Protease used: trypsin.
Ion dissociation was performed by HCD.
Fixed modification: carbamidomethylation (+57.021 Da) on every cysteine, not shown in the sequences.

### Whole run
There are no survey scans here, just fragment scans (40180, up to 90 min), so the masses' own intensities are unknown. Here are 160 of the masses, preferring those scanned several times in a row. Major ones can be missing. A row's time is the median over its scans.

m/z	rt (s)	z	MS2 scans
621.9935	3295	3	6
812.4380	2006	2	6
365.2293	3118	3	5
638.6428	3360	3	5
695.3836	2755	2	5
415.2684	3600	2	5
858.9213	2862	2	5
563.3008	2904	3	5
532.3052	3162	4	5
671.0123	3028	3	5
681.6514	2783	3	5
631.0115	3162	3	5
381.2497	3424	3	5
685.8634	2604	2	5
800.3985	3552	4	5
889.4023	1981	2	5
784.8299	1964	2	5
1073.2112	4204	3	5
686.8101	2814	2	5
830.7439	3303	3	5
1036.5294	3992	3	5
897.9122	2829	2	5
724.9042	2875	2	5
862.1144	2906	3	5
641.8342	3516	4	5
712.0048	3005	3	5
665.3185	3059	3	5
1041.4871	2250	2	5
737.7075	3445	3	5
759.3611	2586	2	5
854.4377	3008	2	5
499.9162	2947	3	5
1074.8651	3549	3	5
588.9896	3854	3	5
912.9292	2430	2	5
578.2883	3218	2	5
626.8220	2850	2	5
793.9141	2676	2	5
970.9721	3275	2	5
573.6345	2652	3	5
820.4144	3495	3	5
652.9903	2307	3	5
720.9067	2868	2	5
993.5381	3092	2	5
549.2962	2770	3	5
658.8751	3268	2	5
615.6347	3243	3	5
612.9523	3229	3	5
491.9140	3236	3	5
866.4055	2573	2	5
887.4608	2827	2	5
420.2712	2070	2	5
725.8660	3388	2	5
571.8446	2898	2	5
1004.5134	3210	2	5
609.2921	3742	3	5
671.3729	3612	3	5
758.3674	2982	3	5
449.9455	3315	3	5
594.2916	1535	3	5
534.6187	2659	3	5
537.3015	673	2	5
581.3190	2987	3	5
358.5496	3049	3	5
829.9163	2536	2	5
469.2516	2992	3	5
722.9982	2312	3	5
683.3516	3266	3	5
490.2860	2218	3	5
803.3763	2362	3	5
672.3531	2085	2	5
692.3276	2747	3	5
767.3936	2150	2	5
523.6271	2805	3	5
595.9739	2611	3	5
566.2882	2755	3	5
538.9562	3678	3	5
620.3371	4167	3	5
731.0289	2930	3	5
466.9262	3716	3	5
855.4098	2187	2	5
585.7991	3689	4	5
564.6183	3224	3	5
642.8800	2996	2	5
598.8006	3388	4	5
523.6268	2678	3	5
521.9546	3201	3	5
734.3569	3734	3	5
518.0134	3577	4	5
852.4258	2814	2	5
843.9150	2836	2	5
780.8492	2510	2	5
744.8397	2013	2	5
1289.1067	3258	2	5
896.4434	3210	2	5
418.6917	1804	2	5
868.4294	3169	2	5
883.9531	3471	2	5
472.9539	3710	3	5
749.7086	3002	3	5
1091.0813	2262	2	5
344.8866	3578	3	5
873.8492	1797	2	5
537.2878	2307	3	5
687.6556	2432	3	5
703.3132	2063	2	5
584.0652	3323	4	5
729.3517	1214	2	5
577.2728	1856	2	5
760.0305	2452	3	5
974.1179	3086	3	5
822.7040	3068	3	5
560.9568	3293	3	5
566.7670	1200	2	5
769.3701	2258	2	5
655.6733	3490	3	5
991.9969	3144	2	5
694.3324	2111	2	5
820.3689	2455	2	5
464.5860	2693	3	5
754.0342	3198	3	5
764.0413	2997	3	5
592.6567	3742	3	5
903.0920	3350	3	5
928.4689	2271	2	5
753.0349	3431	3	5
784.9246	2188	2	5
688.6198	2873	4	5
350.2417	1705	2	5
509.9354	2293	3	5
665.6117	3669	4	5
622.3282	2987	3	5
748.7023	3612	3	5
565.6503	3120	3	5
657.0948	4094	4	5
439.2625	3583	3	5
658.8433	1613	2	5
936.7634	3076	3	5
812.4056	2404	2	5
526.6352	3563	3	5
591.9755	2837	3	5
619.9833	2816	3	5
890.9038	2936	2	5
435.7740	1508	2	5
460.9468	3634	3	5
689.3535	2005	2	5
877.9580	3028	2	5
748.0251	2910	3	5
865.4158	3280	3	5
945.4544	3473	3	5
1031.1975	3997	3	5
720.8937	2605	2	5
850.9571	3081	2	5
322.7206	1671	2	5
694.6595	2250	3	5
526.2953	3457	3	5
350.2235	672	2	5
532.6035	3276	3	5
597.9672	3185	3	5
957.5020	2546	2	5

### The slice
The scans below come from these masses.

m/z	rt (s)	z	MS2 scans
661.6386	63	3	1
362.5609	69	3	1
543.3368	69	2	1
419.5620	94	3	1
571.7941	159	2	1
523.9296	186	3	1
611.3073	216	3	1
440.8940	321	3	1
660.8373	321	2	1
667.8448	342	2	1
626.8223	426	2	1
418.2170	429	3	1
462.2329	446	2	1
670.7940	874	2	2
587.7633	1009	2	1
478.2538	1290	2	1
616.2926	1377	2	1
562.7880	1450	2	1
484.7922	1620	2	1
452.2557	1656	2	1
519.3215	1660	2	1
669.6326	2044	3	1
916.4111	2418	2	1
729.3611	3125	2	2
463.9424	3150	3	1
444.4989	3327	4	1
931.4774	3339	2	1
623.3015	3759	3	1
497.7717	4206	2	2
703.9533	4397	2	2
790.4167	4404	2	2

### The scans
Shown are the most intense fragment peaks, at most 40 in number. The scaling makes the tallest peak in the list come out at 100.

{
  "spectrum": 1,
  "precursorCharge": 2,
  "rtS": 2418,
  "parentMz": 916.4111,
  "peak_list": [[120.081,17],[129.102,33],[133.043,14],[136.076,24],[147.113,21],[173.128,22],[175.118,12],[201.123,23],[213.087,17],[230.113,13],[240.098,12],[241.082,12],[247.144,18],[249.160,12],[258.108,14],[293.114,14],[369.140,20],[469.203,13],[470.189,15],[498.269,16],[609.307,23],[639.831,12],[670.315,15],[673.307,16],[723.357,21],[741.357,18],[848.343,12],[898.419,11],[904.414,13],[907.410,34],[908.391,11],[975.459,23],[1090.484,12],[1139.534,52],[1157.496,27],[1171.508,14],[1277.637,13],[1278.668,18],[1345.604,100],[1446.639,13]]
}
Peak labels:
147.113,y(1) +K
498.269,y(4) +FGF
670.315,y(6) +GD
741.357,y(7) +A
904.414,y(8) +Y
975.459,y(9) +A
1090.484,y(10) +D
1345.604,y(13) +PGT
673.307,y(13)++
1446.639,y(14) +T
258.108,b(2) +QE
129.102,y(1)-H2O
723.357,y(7)-H2O
240.098,b(2)-H2O
241.082,b(2)-NH3
369.140,b(3)-NH3
469.203,b(4)-H2O
470.189,b(4)-NH3
230.113,a(2)
907.410,prec-H2O++
120.081,imm F
136.076,imm Y
Proposed peptide: QEQTPGTDAYAGDFGFK
Estimated confidence: confident

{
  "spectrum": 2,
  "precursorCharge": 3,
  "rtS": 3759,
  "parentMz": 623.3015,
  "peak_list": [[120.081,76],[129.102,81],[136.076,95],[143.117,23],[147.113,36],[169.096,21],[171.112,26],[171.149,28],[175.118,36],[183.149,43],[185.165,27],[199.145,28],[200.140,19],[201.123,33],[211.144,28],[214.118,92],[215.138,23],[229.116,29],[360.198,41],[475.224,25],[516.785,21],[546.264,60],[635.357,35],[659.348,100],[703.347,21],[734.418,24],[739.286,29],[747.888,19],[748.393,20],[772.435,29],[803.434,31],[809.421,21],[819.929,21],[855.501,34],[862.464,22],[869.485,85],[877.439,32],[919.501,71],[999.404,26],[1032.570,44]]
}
Peak labels:
175.118,y(1) +R
360.198,y(3) +QG
475.224,y(4) +D
546.264,y(5) +A
659.348,y(6) +I
772.435,y(7) +I
869.485,y(8) +P
516.785,y(9)++ +Y
739.286,b(6)
999.404,b(8) +PY
183.149,int. PI-CO
201.123,int. DL-CO
211.144,int. PI
229.116,int. DL
120.081,imm F
136.076,imm Y
Proposed peptide: TDLM[+15.9949]DFPYPIIADQGR
Estimated confidence: confident

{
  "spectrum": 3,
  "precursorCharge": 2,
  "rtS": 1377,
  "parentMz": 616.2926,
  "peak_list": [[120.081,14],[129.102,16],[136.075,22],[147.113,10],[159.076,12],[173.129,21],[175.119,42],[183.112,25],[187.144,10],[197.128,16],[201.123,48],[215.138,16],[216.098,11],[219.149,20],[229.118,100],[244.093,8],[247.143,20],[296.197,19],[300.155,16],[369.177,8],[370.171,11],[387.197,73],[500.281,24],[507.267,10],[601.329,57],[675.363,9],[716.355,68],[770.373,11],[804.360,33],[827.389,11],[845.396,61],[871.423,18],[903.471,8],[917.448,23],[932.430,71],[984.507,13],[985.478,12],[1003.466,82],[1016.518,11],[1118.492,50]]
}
Peak labels:
175.119,y(1) +R
387.197,y(3) +PD
500.281,y(4) +L
601.329,y(5) +T
716.355,y(6) +D
932.430,y(8) +SE
1003.466,y(9) +A
1118.492,y(10) +D
229.118,b(2) +LD
300.155,b(3) +A
370.171,y(3)-NH3
369.177,b(4)-H2O
201.123,a(2)
159.076,int. AS
187.144,int. TL-CO
197.128,int. TL-H2O
215.138,int. TL
Proposed peptide: LDASEDTLPDR
Estimated confidence: confident

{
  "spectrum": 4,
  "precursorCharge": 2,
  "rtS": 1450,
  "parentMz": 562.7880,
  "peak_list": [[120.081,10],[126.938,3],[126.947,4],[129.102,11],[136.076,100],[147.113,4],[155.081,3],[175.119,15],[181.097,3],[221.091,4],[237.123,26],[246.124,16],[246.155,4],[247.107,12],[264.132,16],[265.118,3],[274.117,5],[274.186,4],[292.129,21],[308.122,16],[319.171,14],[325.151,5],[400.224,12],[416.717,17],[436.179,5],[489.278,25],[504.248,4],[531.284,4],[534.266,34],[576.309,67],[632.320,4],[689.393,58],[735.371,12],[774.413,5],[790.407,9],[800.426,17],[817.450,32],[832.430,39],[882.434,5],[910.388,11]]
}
Peak labels:
175.119,y(1) +R
319.171,y(3) +GS
489.278,y(5) +GL
576.309,y(6) +S
689.393,y(7) +L
817.450,y(8) +Q
308.122,b(3) +SGY
436.179,b(4) +Q
800.426,y(8)-NH3
400.224,y(8)-H2O++
221.091,int. GY
264.132,int. YQ-CO
292.129,int. YQ
136.076,imm Y
Proposed peptide: SGYQLSGLGSR
Estimated confidence: confident

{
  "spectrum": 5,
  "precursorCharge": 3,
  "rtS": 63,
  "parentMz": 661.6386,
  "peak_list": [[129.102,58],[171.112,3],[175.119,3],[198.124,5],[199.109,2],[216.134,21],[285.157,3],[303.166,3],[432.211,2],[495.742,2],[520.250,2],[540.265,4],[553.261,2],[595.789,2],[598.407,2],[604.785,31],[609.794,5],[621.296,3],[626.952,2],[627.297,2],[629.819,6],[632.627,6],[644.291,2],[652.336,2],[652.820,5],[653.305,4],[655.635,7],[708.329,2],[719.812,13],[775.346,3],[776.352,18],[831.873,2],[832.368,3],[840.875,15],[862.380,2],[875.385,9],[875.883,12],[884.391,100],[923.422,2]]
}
Peak labels:
175.119,y(1) +R
520.250,y(5)
621.296,y(6) +T
708.329,y(7) +S
923.422,y(9) +TN
540.265,y(10)++ +R
604.785,y(11)++ +E
719.812,y(13)++ +DD
776.352,y(14)++ +L
840.875,y(15)++ +E
884.391,y(16)++ +S
632.627,y(17)+++ +K
216.134,b(2) +SK
303.166,b(3) +S
432.211,b(4) +E
775.346,b(7) +LDD
831.873,y(15)-H2O++
832.368,y(15)-NH3++
875.385,y(16)-H2O++
875.883,y(16)-NH3++
198.124,b(2)-H2O
199.109,b(2)-NH3
285.157,b(3)-H2O
655.635,prec-H2O+++
Proposed peptide: SKSELDDERTNSTSGNSR
Estimated confidence: confident

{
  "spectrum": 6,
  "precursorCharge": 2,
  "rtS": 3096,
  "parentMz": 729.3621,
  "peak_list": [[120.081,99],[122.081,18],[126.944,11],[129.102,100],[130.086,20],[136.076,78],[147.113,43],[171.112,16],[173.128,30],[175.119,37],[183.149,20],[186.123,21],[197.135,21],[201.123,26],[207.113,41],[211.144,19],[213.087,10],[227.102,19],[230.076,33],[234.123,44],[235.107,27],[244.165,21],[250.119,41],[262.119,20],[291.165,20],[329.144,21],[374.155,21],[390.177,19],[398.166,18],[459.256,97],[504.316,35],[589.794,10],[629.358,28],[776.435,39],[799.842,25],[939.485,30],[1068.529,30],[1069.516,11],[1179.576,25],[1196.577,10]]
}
Peak labels:
147.113,y(1) +K
291.165,y(3) +SG
459.256,y(5) +PA
629.358,y(7) +GL
776.435,y(8) +F
939.485,y(9) +Y
1068.529,y(10) +E
1196.577,y(11) +Q
262.119,b(2) +NF
390.177,b(3) +Q
129.102,y(1)-H2O
130.086,y(1)-NH3
186.123,y(2)-H2O
1179.576,y(11)-NH3
589.794,y(11)-H2O++
234.123,a(2)
171.112,int. GL
183.149,int. LP-CO
211.144,int. LP
120.081,imm F
136.076,imm Y
Proposed peptide: NFQEYFGLPASGK
Estimated confidence: fairly confident

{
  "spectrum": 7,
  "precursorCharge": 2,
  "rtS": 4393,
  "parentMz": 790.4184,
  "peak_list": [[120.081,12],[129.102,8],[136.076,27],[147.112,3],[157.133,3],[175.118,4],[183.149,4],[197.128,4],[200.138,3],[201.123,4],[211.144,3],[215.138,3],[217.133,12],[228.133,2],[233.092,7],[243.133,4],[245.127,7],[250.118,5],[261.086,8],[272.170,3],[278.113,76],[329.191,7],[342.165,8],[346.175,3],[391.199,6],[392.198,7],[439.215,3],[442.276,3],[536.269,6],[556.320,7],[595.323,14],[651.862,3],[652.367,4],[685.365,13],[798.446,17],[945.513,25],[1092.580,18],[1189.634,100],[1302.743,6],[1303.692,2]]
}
Peak labels:
175.118,y(1) +R
272.170,y(2) +P
329.191,y(3) +G
442.276,y(4) +L
556.320,y(5) +N
685.365,y(6) +E
798.446,y(7) +L
945.513,y(8) +F
1092.580,y(9) +F
1189.634,y(10) +P
595.323,y(10)++
651.862,y(11)++ +L
278.113,b(2) +YN
391.199,b(3) +L
261.086,b(2)-NH3
250.118,a(2)
183.149,int. LP-CO
200.138,int. NL-CO
211.144,int. LP
215.138,int. LE-CO
217.133,int. PF-CO
228.133,int. NL
243.133,int. LE
245.127,int. PF
392.198,int. PFF
120.081,imm F
136.076,imm Y
652.367,y(11)++ isotope
Proposed peptide: YNLPFFLENLGPR
Estimated confidence: leaning
Runners-up: YNIPFFLENLGPR, doubtful
These differ only by I and L, which have the same mass.

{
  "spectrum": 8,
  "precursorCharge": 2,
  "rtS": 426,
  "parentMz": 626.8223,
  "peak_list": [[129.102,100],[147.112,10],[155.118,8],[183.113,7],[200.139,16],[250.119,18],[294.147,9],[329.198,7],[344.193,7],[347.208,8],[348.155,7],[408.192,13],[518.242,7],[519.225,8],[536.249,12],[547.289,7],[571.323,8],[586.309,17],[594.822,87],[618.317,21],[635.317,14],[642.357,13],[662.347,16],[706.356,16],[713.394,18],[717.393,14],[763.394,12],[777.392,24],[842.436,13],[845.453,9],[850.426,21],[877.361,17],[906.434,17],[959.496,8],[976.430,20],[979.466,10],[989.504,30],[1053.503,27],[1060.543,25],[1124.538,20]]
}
Peak labels:
147.112,y(1) +K
294.147,y(2) +M[+15.9949]
408.192,y(3) +N
536.249,y(4) +Q
635.317,y(5) +V
706.356,y(6) +A
777.392,y(7) +A
906.434,y(8) +E
1053.503,y(9) +F
1124.538,y(10) +A
200.139,b(2) +KA
347.208,b(3) +F
547.289,b(5) +EA
717.393,b(7) +AV
845.453,b(8) +Q
959.496,b(9) +N
129.102,y(1)-H2O
344.193,y(3)-CH4SO
518.242,y(4)-H2O
519.225,y(4)-NH3
571.323,y(5)-CH4SO
642.357,y(6)-CH4SO
713.394,y(7)-CH4SO
842.436,y(8)-CH4SO
989.504,y(9)-CH4SO
1060.543,y(10)-CH4SO
183.113,b(2)-NH3
329.198,b(3)-H2O
594.822,prec-CH4SO++
348.155,int. AFE
Proposed peptide: KAFEAAVQNM[+15.9949]K
Estimated confidence: confident

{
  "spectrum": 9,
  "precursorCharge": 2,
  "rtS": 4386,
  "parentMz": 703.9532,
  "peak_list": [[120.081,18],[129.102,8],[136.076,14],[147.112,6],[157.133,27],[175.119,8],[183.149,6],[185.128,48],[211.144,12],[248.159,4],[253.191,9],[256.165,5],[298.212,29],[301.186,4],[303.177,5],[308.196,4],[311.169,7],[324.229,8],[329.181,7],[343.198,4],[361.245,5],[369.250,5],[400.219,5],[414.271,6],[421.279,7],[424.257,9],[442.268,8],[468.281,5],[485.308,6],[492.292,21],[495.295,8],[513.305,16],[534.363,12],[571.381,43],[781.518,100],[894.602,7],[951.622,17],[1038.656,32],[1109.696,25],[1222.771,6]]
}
Peak labels:
147.112,y(1) +K
248.159,y(2) +T
361.245,y(3) +L
571.381,y(5) +PL
781.518,y(7) +PL
894.602,y(8) +I
951.622,y(9) +G
1038.656,y(10) +S
1109.696,y(11) +A
1222.771,y(12) +L
185.128,b(2) +AL
298.212,b(3) +L
369.250,b(4) +A
513.305,b(6) +SG
129.102,y(1)-H2O
495.295,b(6)-H2O
157.133,a(2)
485.308,a(6)
183.149,int. IP-CO
211.144,int. IP
308.196,int. PLP
324.229,int. IPL
329.181,int. LASG
421.279,int. IPLP
534.363,int. PLPLL
Proposed peptide: ALLASGIPLPLLTK
Estimated confidence: confident

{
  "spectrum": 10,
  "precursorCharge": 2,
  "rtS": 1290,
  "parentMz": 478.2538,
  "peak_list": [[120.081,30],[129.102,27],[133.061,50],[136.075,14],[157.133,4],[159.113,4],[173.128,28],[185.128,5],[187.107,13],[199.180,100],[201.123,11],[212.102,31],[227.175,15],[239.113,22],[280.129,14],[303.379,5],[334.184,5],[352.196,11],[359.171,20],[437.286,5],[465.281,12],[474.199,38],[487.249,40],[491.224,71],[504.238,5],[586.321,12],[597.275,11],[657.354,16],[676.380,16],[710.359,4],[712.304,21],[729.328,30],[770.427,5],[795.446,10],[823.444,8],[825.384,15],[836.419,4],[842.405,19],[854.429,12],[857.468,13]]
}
Peak labels:
491.224,y(4)
729.328,y(6) +TH
842.405,y(7) +L
227.175,b(2) +LL
465.281,b(4) +TH
129.102,y(1)-H2O
474.199,y(4)-NH3
712.304,y(6)-NH3
825.384,y(7)-NH3
199.180,a(2)
437.286,a(4)
239.113,int. TH
334.184,int. LTH-H2O
352.196,int. LTH
Proposed peptide: LLTHCSPK
Estimated confidence: fairly confident

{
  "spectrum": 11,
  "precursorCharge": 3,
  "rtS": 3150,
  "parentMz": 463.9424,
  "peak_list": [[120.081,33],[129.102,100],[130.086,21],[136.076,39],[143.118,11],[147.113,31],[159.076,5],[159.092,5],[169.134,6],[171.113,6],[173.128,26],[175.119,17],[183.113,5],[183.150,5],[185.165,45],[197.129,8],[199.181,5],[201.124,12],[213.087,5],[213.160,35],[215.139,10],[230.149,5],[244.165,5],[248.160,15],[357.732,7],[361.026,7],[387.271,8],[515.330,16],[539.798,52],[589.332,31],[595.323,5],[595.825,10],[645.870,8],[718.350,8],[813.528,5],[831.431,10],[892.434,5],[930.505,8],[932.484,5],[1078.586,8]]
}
Peak labels:
147.113,y(1) +K
248.160,y(2) +T
1078.586,y(9)
539.798,y(9)++
589.332,y(10)++ +V
645.870,y(11)++ +L
213.160,b(2) +VL
930.505,b(8)
129.102,y(1)-H2O
130.086,y(1)-NH3
230.149,y(2)-H2O
185.165,a(2)
169.134,int. VP-CO
197.129,int. VP
215.139,int. LT
718.350,int. PYRDSV
136.076,imm Y
Proposed peptide: VLVPYRDSVLTK
Estimated confidence: fairly confident

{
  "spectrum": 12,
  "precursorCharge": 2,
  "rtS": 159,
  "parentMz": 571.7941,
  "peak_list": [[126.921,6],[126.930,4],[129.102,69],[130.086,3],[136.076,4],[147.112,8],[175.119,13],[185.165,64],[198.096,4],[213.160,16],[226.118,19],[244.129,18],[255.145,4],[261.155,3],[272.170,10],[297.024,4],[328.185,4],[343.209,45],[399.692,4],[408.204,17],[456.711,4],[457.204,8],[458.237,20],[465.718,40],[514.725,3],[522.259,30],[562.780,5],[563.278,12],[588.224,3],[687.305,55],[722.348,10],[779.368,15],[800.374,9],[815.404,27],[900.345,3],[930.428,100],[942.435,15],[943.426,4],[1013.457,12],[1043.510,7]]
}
Peak labels:
147.112,y(1) +K
261.155,y(2) +N
722.348,y(7)
779.368,y(8) +G
942.435,y(9) +Y
1013.457,y(10) +A
129.102,y(1)-H2O
130.086,y(1)-NH3
244.129,y(2)-NH3
562.780,prec-NH3++
136.076,imm Y
563.278,prec-NH3++ isotope
Proposed peptide: KAYGPGGSYNK at M+1
Estimated confidence: fairly confident

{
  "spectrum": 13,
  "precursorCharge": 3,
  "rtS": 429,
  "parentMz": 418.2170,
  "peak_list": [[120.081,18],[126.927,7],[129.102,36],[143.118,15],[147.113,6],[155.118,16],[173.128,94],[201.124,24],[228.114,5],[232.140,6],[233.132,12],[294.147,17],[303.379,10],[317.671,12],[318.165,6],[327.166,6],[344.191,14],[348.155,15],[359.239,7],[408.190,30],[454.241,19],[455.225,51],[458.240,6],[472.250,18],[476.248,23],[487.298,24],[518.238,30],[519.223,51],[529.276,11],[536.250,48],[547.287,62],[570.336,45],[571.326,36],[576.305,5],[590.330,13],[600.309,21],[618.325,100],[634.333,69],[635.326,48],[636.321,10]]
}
Same neutral mass as scan 8, at another charge and at about the same time. Recurring here: scan 8's b(5), y(1), y(2), y(3) and y(4).
Peak labels:
147.113,y(1) +K
294.147,y(2) +M[+15.9949]
408.190,y(3) +N
536.250,y(4) +Q
318.165,y(5)++ +V
476.248,b(4)
547.287,b(5) +A
618.325,b(6) +A
129.102,y(1)-H2O
344.191,y(3)-CH4SO
472.250,y(4)-CH4SO
518.238,y(4)-H2O
519.223,y(4)-NH3
458.240,b(4)-H2O
529.276,b(5)-H2O
600.309,b(6)-H2O
590.330,a(6)
348.155,int. AFE
120.081,imm F
Proposed peptide: KAFEAAVQNM[+15.9949]K
Estimated confidence: confident

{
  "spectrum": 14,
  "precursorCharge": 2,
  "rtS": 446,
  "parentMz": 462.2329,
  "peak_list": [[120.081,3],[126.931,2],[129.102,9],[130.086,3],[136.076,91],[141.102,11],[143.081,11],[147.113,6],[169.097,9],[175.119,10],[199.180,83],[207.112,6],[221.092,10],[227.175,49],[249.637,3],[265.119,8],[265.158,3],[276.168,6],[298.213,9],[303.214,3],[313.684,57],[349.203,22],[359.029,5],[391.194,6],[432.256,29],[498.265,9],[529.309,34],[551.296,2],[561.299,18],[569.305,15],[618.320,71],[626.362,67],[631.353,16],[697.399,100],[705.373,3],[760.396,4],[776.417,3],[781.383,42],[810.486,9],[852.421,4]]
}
Peak labels:
175.119,y(1) +R
276.168,y(2) +T
432.256,y(4) +GV
561.299,y(5) +E
618.320,y(6) +G
781.383,y(7) +Y
391.194,y(7)++
852.421,y(8) +A
143.081,b(2) +AA
136.076,imm Y
Proposed peptide: AAYGEGVTR
Estimated confidence: confident

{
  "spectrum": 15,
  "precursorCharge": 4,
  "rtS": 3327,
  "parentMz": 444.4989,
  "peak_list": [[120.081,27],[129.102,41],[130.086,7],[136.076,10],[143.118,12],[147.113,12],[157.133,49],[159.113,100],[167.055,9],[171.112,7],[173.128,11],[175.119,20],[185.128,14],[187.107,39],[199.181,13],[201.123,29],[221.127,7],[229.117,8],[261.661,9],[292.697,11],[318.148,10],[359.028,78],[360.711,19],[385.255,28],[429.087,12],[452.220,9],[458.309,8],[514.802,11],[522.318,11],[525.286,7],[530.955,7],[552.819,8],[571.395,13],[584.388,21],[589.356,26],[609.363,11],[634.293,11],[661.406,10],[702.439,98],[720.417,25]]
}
Peak labels:
175.119,y(1) +R
385.255,y(3) +PI
522.318,y(4) +H
261.661,y(4)++
720.417,y(6) +PT
360.711,y(6)++
530.955,y(14)+++
185.128,b(2) +AL
157.133,a(2)
Proposed peptide: ALDLSNKELAPTHPIR
Estimated confidence: fairly confident

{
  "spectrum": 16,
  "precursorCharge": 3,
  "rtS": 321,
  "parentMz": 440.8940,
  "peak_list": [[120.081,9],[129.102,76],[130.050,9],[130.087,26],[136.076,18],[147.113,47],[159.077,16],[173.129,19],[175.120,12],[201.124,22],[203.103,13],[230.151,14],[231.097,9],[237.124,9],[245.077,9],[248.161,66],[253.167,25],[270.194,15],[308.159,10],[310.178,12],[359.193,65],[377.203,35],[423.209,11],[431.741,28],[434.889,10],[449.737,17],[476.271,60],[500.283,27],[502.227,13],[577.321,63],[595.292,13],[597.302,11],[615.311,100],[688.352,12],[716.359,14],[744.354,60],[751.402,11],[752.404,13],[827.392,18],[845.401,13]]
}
Peak labels:
147.113,y(1) +K
248.161,y(2) +T
377.203,y(3) +E
476.271,y(4) +V
577.321,y(5) +T
270.194,b(2) +IR
615.311,b(5) +TDE
308.159,b(5)++
744.354,b(6) +E
845.401,b(7) +T
423.209,b(7)++
129.102,y(1)-H2O
130.087,y(1)-NH3
230.151,y(2)-H2O
359.193,y(3)-H2O
688.352,y(6)-H2O
595.292,y(10)-H2O++
253.167,b(2)-NH3
597.302,b(5)-H2O
827.392,b(7)-H2O
716.359,a(6)
434.889,prec-H2O+++
173.129,int. TV-CO
201.124,int. TV
203.103,int. ET-CO
231.097,int. ET
245.077,int. DE
502.227,int. RTDE
Proposed peptide: IRTDEETVETK
Estimated confidence: confident

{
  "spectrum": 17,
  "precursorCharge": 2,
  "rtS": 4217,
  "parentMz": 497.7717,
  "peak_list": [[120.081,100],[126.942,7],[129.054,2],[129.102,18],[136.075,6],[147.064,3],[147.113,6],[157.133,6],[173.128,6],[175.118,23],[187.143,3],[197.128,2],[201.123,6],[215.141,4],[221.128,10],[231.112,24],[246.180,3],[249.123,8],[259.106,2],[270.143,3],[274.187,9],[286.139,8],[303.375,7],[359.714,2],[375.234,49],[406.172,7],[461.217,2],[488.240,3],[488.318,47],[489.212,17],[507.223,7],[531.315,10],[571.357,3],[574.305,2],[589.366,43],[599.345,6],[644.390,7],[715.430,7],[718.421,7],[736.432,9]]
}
Peak labels:
175.118,y(1) +R
274.187,y(2) +V
375.234,y(3) +T
488.318,y(4) +L
589.366,y(5) +T
736.432,y(6) +F
259.106,b(2) +[-17.0265]-QF
406.172,b(3) +F
507.223,b(4) +T
571.357,y(5)-H2O
718.421,y(6)-H2O
359.714,y(6)-H2O++
489.212,b(4)-H2O
231.112,a(2)
173.128,int. TV-CO
201.123,int. TV
221.128,int. FT-CO
249.123,int. FT
120.081,imm F
Proposed peptide: [-17.0265]-QFFTLTVR
Estimated confidence: confident

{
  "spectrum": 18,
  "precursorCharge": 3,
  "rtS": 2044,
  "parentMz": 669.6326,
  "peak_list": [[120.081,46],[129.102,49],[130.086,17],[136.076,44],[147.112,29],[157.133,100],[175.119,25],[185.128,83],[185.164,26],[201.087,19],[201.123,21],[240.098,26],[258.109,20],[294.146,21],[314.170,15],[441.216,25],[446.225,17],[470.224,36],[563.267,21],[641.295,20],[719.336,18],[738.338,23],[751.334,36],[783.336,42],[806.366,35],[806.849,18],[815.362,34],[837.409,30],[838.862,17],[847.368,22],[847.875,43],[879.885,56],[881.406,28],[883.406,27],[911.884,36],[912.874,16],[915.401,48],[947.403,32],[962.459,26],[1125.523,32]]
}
Peak labels:
147.112,y(1) +K
294.146,y(2) +M[+15.9949]
441.216,y(3) +F
641.295,y(5) +AE
783.336,y(12)++
847.368,y(13)++ +Q
911.884,y(14)++ +E
947.403,y(15)++ +A
185.128,b(2) +LA
314.170,b(3) +E
129.102,y(1)-H2O
130.086,y(1)-NH3
751.334,y(12)-CH4SO++
815.362,y(13)-CH4SO++
879.885,y(14)-CH4SO++
915.401,y(15)-CH4SO++
157.133,a(2)
201.087,int. AE
240.098,int. EQ-H2O
258.109,int. EQ
120.081,imm F
136.076,imm Y
847.875,y(13)++ isotope
Proposed peptide: LAEQAERYEEM[+15.9949]AEFM[+15.9949]K
Estimated confidence: confident

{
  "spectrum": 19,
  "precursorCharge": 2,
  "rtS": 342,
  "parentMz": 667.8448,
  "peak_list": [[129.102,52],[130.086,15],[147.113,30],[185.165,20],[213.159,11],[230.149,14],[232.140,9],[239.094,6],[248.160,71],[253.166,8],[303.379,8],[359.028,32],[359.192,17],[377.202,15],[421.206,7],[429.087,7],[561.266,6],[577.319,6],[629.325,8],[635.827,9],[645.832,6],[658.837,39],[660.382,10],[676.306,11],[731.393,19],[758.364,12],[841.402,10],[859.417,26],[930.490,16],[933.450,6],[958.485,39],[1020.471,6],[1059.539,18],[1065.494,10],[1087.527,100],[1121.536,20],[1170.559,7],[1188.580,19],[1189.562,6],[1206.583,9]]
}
Peak labels: no assignments
Proposed peptide: no confident match

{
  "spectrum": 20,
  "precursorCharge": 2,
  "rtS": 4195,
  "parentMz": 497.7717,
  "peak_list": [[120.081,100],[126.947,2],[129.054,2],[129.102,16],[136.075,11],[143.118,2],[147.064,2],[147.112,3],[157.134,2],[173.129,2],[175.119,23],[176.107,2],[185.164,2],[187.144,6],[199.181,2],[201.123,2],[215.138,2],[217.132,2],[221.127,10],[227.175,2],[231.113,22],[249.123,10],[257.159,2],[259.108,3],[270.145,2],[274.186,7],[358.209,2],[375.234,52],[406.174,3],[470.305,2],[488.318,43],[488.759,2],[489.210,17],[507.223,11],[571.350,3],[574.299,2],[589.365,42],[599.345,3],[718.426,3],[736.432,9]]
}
Same precursor as scan 17 and at about the same time. The peaks in common include that scan's b(3), b(4), y(1), y(2), y(3), y(4), y(5) and y(6).
Peak labels:
175.119,y(1) +R
274.186,y(2) +V
375.234,y(3) +T
488.318,y(4) +L
589.365,y(5) +T
736.432,y(6) +F
259.108,b(2) +[-17.0265]-QF
406.174,b(3) +F
507.223,b(4) +T
257.159,y(2)-NH3
358.209,y(3)-NH3
470.305,y(4)-H2O
571.350,y(5)-H2O
718.426,y(6)-H2O
489.210,b(4)-H2O
231.113,a(2)
173.129,int. TV-CO
187.144,int. TL-CO
201.123,int. TV
215.138,int. TL
221.127,int. FT-CO
249.123,int. FT
120.081,imm F
Proposed peptide: [-17.0265]-QFFTLTVR
Estimated confidence: confident

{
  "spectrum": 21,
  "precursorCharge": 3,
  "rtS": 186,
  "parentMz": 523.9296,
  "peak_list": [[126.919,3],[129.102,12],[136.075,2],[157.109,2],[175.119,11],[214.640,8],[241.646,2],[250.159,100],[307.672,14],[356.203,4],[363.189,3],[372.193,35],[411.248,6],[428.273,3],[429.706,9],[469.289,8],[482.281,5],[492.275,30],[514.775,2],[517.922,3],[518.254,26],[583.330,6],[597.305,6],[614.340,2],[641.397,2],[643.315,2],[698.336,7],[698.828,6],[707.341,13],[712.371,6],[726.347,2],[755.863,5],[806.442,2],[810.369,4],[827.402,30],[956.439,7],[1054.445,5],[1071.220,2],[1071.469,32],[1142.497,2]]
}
Peak labels:
175.119,y(1) +R
428.273,y(3) +PR
214.640,y(3)++
250.159,y(4)++ +A
614.340,y(5) +D
307.672,y(5)++
372.193,y(6)++ +E
429.706,y(7)++ +D
643.315,y(11)++
707.341,y(12)++ +Q
356.203,b(3) +RQA
469.289,b(4) +L
583.330,b(5) +N
712.371,b(6) +E
827.402,b(7) +D
956.439,b(8) +E
1071.469,b(9) +D
1142.497,b(10) +A
698.336,b(12)++ +PR
157.109,y(1)-H2O
411.248,y(3)-NH3
482.281,y(4)-NH3
241.646,y(4)-NH3++
597.305,y(5)-NH3
726.347,y(6)-NH3
363.189,y(6)-H2O++
698.828,y(12)-NH3++
810.369,b(7)-NH3
1054.445,b(9)-NH3
517.922,prec-H2O+++
518.254,prec-NH3+++
Proposed peptide: RQALNEDEDAPRR
Estimated confidence: confident

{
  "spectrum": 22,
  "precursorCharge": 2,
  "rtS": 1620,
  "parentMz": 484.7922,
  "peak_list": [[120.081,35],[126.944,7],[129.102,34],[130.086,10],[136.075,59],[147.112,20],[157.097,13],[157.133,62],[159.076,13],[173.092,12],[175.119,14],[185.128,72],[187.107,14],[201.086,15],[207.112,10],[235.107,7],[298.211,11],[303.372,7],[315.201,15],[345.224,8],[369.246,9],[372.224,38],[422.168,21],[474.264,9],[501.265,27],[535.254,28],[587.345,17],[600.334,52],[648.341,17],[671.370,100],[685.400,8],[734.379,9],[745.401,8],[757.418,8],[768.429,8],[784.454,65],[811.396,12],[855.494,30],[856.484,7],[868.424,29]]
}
Peak labels:
147.112,y(1) +K
315.201,y(3) +PA
372.224,y(4) +G
501.265,y(5) +E
600.334,y(6) +V
671.370,y(7) +A
784.454,y(8) +I
855.494,y(9) +A
185.128,b(2) +LA
298.211,b(3) +I
369.246,b(4) +A
129.102,y(1)-H2O
130.086,y(1)-NH3
157.133,a(2)
Proposed peptide: LAIAVEGPAK
Estimated confidence: confident

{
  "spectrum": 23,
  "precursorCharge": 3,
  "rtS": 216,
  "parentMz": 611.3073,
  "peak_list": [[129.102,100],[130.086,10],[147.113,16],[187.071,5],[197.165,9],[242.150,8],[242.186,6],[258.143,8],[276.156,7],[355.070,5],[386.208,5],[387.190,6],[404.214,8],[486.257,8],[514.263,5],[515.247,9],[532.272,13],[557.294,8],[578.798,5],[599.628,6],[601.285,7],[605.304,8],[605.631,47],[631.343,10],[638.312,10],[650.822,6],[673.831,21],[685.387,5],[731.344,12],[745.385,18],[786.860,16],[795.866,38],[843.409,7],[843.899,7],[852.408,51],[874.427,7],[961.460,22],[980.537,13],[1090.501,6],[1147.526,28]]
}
Peak labels:
147.113,y(1) +K
276.156,y(2) +E
404.214,y(3) +Q
532.272,y(4) +Q
631.343,y(5) +V
745.385,y(6) +N
874.427,y(7) +E
961.460,y(8) +S
1090.501,y(9) +E
1147.526,y(10) +G
638.312,y(11)++ +K
673.831,y(12)++ +A
731.344,y(13)++ +D
795.866,y(14)++ +E
852.408,y(15)++ +L
242.186,b(2) +KL
486.257,b(4) +ED
557.294,b(5) +A
685.387,b(6) +K
601.285,b(11)++
650.822,b(12)++ +V
843.409,b(15)++ +QQE
129.102,y(1)-H2O
130.086,y(1)-NH3
258.143,y(2)-H2O
386.208,y(3)-H2O
387.190,y(3)-NH3
514.263,y(4)-H2O
515.247,y(4)-NH3
786.860,y(14)-H2O++
843.899,y(15)-NH3++
605.304,prec-H2O+++
605.631,prec-NH3+++
187.071,int. DA
Proposed peptide: KLEDAKGESENVQQEK
Estimated confidence: confident

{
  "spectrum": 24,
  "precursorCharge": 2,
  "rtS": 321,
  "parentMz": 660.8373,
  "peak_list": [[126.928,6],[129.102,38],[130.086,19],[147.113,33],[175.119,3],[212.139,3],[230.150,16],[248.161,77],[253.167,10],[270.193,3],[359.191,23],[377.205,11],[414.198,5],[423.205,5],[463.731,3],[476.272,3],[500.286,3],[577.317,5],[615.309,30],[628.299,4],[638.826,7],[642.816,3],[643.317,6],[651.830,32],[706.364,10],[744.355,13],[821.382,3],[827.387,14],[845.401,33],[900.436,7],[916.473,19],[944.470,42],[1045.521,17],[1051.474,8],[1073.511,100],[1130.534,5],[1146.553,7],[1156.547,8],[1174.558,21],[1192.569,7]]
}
Same neutral mass as scan 16, in a different charge state and at about the same time. Recurring here: that scan's b(6), b(7), b(7)++, y(1), y(2), y(3), y(4) and y(5).
Peak labels:
147.113,y(1) +K
248.161,y(2) +T
377.205,y(3) +E
476.272,y(4) +V
577.317,y(5) +T
706.364,y(6) +E
1051.474,y(9) +TDE
270.193,b(2) +IR
615.309,b(5) +TDE
744.355,b(6) +E
845.401,b(7) +T
423.205,b(7)++
944.470,b(8) +V
1073.511,b(9) +E
1174.558,b(10) +T
129.102,y(1)-H2O
130.086,y(1)-NH3
230.150,y(2)-H2O
359.191,y(3)-H2O
253.167,b(2)-NH3
827.387,b(7)-H2O
414.198,b(7)-H2O++
463.731,b(8)-H2O++
1156.547,b(10)-H2O
916.473,a(8)
1045.521,a(9)
651.830,prec-H2O++
Proposed peptide: IRTDEETVETK
Estimated confidence: fairly confident

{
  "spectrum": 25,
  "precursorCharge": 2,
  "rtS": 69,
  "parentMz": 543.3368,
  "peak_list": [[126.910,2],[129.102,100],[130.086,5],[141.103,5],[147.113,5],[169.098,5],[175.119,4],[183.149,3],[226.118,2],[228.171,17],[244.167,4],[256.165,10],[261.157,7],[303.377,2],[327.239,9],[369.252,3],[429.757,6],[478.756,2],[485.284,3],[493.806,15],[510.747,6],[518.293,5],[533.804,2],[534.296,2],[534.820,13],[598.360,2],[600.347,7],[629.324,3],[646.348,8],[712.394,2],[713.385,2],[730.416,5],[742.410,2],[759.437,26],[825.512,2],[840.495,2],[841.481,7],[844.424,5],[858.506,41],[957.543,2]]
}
Peak labels:
147.113,y(1) +K
261.157,y(2) +N
518.293,y(4) +KE
646.348,y(5) +Q
759.437,y(6) +L
858.506,y(7) +V
429.757,y(7)++
493.806,y(8)++ +K
228.171,b(2) +VK
327.239,b(3) +V
825.512,b(7)
129.102,y(1)-H2O
130.086,y(1)-NH3
629.324,y(5)-NH3
742.410,y(6)-NH3
840.495,y(7)-H2O
841.481,y(7)-NH3
485.284,y(8)-NH3++
534.820,prec-NH3++
Proposed peptide: VKVLQKENK
Estimated confidence: confident

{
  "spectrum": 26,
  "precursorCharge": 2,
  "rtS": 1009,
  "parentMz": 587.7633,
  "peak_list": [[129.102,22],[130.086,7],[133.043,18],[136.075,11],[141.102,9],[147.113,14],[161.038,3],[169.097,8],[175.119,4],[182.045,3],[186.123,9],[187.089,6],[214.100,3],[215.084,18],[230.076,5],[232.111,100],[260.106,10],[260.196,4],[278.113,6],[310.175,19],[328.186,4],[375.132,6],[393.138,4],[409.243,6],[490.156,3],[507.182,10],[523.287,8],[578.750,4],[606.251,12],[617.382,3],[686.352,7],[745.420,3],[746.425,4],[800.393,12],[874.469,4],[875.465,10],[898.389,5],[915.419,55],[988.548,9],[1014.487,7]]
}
Peak labels:
147.113,y(1) +K
310.175,y(2) +Y
409.243,y(3) +V
523.287,y(4) +N
686.352,y(5) +Y
800.393,y(6) +N
915.419,y(7) +D
1014.487,y(8) +V
260.106,b(2) +CV
375.132,b(3) +D
129.102,y(1)-H2O
130.086,y(1)-NH3
898.389,y(7)-NH3
133.043,a(1)
232.111,a(2)
230.076,int. DN
278.113,int. NY
393.138,int. DNY
507.182,int. DNYN
136.075,imm Y
Proposed peptide: CVDNYNVYK
Estimated confidence: confident

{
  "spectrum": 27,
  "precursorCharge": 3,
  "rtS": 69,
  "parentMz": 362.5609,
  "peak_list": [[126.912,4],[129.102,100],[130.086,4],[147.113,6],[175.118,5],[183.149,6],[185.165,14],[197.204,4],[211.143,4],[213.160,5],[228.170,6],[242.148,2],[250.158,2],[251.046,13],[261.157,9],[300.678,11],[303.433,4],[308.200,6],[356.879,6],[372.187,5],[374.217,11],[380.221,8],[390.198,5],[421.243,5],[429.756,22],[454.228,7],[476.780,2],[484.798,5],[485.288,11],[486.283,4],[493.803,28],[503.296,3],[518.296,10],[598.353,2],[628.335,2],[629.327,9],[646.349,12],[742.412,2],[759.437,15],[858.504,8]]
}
The same neutral mass as scan 25, in a different charge state and at about the same time. Recurring here: that scan's y(1), y(2), y(4), y(5), y(6), y(7), y(7)++ and y(8)++.
Peak labels:
147.113,y(1) +K
261.157,y(2) +N
390.198,y(3) +E
518.296,y(4) +K
646.349,y(5) +Q
759.437,y(6) +L
380.221,y(6)++
858.504,y(7) +V
429.756,y(7)++
493.803,y(8)++ +K
228.170,b(2) +VK
129.102,y(1)-H2O
130.086,y(1)-NH3
372.187,y(3)-H2O
628.335,y(5)-H2O
629.327,y(5)-NH3
742.412,y(6)-NH3
421.243,y(7)-NH3++
484.798,y(8)-H2O++
485.288,y(8)-NH3++
211.143,b(2)-NH3
185.165,int. VL-CO
213.160,int. VL
242.148,int. LQ
Proposed peptide: VKVLQKENK
Estimated confidence: confident

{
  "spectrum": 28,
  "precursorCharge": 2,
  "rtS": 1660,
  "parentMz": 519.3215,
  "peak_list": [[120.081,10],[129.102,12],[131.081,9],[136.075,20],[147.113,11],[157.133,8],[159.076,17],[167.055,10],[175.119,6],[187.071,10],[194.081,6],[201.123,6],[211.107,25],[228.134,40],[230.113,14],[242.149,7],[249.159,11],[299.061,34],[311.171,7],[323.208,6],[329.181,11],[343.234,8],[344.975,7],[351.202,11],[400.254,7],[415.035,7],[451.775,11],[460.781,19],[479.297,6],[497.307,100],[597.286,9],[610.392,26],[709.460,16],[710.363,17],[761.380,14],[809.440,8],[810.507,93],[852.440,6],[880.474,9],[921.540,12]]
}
Peak labels:
147.113,y(1) +K
343.234,y(3) +PV
400.254,y(4) +G
497.307,y(5) +P
249.159,y(5)++
610.392,y(6) +L
709.460,y(7) +V
810.507,y(8) +T
228.134,b(2) +VQ
329.181,b(3) +T
129.102,y(1)-H2O
921.540,y(9)-NH3
460.781,y(9)-H2O++
211.107,b(2)-NH3
311.171,b(3)-H2O
201.123,int. TV
230.113,int. QT
351.202,int. PGPV
Proposed peptide: VQTVLPGPVK
Estimated confidence: confident

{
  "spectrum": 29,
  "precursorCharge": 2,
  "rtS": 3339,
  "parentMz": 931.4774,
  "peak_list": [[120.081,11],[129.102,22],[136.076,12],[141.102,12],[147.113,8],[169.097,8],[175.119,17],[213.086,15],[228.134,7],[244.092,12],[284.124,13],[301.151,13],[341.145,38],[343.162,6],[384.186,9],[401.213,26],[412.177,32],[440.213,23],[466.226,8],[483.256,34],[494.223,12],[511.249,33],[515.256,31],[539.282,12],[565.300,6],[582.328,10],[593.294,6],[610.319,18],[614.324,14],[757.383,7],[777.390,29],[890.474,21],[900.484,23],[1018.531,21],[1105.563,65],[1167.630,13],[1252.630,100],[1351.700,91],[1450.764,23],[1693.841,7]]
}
Peak labels:
175.119,y(1) +R
401.213,y(3) +PE
515.256,y(4) +N
614.324,y(5) +V
777.390,y(6) +Y
890.474,y(7) +L
1018.531,y(8) +Q
1105.563,y(9) +S
1252.630,y(10) +F
1351.700,y(11) +V
1450.764,y(12) +V
1693.841,y(14) +DQ
169.097,b(2) +AP
284.124,b(3) +D
511.249,b(5) +QV
610.319,b(6) +V
757.383,b(7) +F
384.186,y(3)-NH3
494.223,b(5)-NH3
593.294,b(6)-NH3
141.102,a(2)
483.256,a(5)
582.328,a(6)
213.086,int. PD
228.134,int. QV
244.092,int. DQ
341.145,int. PDQ
343.162,int. DQV
440.213,int. PDQV
539.282,int. PDQVV
120.081,imm F
136.076,imm Y
Proposed peptide: APDQVVFSQLYVNPER
Estimated confidence: confident

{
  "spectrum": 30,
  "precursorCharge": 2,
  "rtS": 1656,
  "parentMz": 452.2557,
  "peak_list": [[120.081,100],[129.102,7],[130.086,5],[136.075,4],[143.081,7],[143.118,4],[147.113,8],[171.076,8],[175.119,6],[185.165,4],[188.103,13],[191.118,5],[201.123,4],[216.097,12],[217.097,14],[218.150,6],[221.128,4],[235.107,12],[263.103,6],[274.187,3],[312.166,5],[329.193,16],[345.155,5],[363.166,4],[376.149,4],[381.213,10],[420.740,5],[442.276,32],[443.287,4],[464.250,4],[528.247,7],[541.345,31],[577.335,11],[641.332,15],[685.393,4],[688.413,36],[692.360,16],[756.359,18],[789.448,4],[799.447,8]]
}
Peak labels:
175.119,y(1) +R
329.193,y(3) +GP
442.276,y(4) +I
541.345,y(5) +V
688.413,y(6) +F
216.097,b(2) +NT
363.166,b(3) +F
312.166,y(3)-NH3
345.155,b(3)-H2O
188.103,a(2)
120.081,imm F
Proposed peptide: NTFVIGPR
Estimated confidence: confident

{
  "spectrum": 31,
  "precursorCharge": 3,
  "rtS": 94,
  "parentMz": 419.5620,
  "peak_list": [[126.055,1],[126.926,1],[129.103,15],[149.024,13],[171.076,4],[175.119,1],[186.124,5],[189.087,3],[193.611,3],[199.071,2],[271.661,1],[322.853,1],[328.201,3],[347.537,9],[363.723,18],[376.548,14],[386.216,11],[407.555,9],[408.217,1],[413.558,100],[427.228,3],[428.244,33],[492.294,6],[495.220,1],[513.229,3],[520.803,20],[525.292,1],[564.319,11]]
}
Peak labels:
175.119,y(1) +R
386.216,y(4) +PGG
193.611,y(4)++
271.661,y(5)++ +R
328.201,y(6)++ +L
363.723,y(7)++ +A
428.244,y(8)++ +E
492.294,y(9)++ +K
520.803,y(10)++ +G
347.537,y(10)+++
564.319,y(11)++ +S
376.548,y(11)+++
525.292,y(5)-NH3
199.071,b(2)-H2O
513.229,b(5)-H2O
427.228,b(8)-H2O++
189.087,a(2)
413.558,prec-H2O+++
186.124,int. GK
Proposed peptide: ESGKEALRPGGR
Estimated confidence: confident

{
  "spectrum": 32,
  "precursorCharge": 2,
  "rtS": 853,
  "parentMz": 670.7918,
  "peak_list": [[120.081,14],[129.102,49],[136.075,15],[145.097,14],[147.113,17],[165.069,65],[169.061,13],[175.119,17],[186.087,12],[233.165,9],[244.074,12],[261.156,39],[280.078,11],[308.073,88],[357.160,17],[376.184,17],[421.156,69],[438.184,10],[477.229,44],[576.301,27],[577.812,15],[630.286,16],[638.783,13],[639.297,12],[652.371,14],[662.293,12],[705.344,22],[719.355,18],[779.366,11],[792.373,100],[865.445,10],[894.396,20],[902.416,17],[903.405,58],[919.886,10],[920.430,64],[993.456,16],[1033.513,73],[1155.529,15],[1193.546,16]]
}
Peak labels:
147.113,y(1) +K
261.156,y(3) +GG
376.184,y(4) +D
477.229,y(5) +T
576.301,y(6) +V
705.344,y(7) +E
792.373,y(8) +S
920.430,y(9) +Q
1033.513,y(10) +L
1193.546,y(11) +C
308.073,b(2) +M[+15.9949]C
421.156,b(3) +L
129.102,y(1)-H2O
902.416,y(9)-H2O
903.405,y(9)-NH3
244.074,b(2)-CH4SO
357.160,b(3)-CH4SO
280.078,a(2)
Proposed peptide: M[+15.9949]CLQSEVTDGGK
Estimated confidence: confident

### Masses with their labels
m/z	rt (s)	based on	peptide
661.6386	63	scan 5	SKSELDDERTNSTSGNSR
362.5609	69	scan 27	VKVLQKENK
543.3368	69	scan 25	VKVLQKENK
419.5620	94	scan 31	ESGKEALRPGGR
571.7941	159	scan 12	KAYGPGGSYNK at M+1
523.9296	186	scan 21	RQALNEDEDAPRR
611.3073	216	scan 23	KLEDAKGESENVQQEK
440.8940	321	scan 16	IRTDEETVETK
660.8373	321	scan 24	IRTDEETVETK
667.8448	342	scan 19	unknown
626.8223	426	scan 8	KAFEAAVQNM[+15.9949]K
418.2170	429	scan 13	KAFEAAVQNM[+15.9949]K
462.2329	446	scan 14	AAYGEGVTR
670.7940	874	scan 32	M[+15.9949]CLQSEVTDGGK
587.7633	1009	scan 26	CVDNYNVYK
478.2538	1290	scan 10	LLTHCSPK
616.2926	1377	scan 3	LDASEDTLPDR
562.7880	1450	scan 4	SGYQLSGLGSR
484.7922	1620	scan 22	LAIAVEGPAK
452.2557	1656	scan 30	NTFVIGPR
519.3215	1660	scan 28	VQTVLPGPVK
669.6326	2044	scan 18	LAEQAERYEEM[+15.9949]AEFM[+15.9949]K
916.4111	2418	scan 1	QEQTPGTDAYAGDFGFK
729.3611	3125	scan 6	NFQEYFGLPASGK
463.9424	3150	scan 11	VLVPYRDSVLTK
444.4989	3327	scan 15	ALDLSNKELAPTHPIR
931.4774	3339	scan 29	APDQVVFSQLYVNPER
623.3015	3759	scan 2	TDLM[+15.9949]DFPYPIIADQGR
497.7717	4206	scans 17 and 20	[-17.0265]-QFFTLTVR
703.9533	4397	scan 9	ALLASGIPLPLLTK
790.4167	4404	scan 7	YNLPFFLENLGPR (I or L uncertain)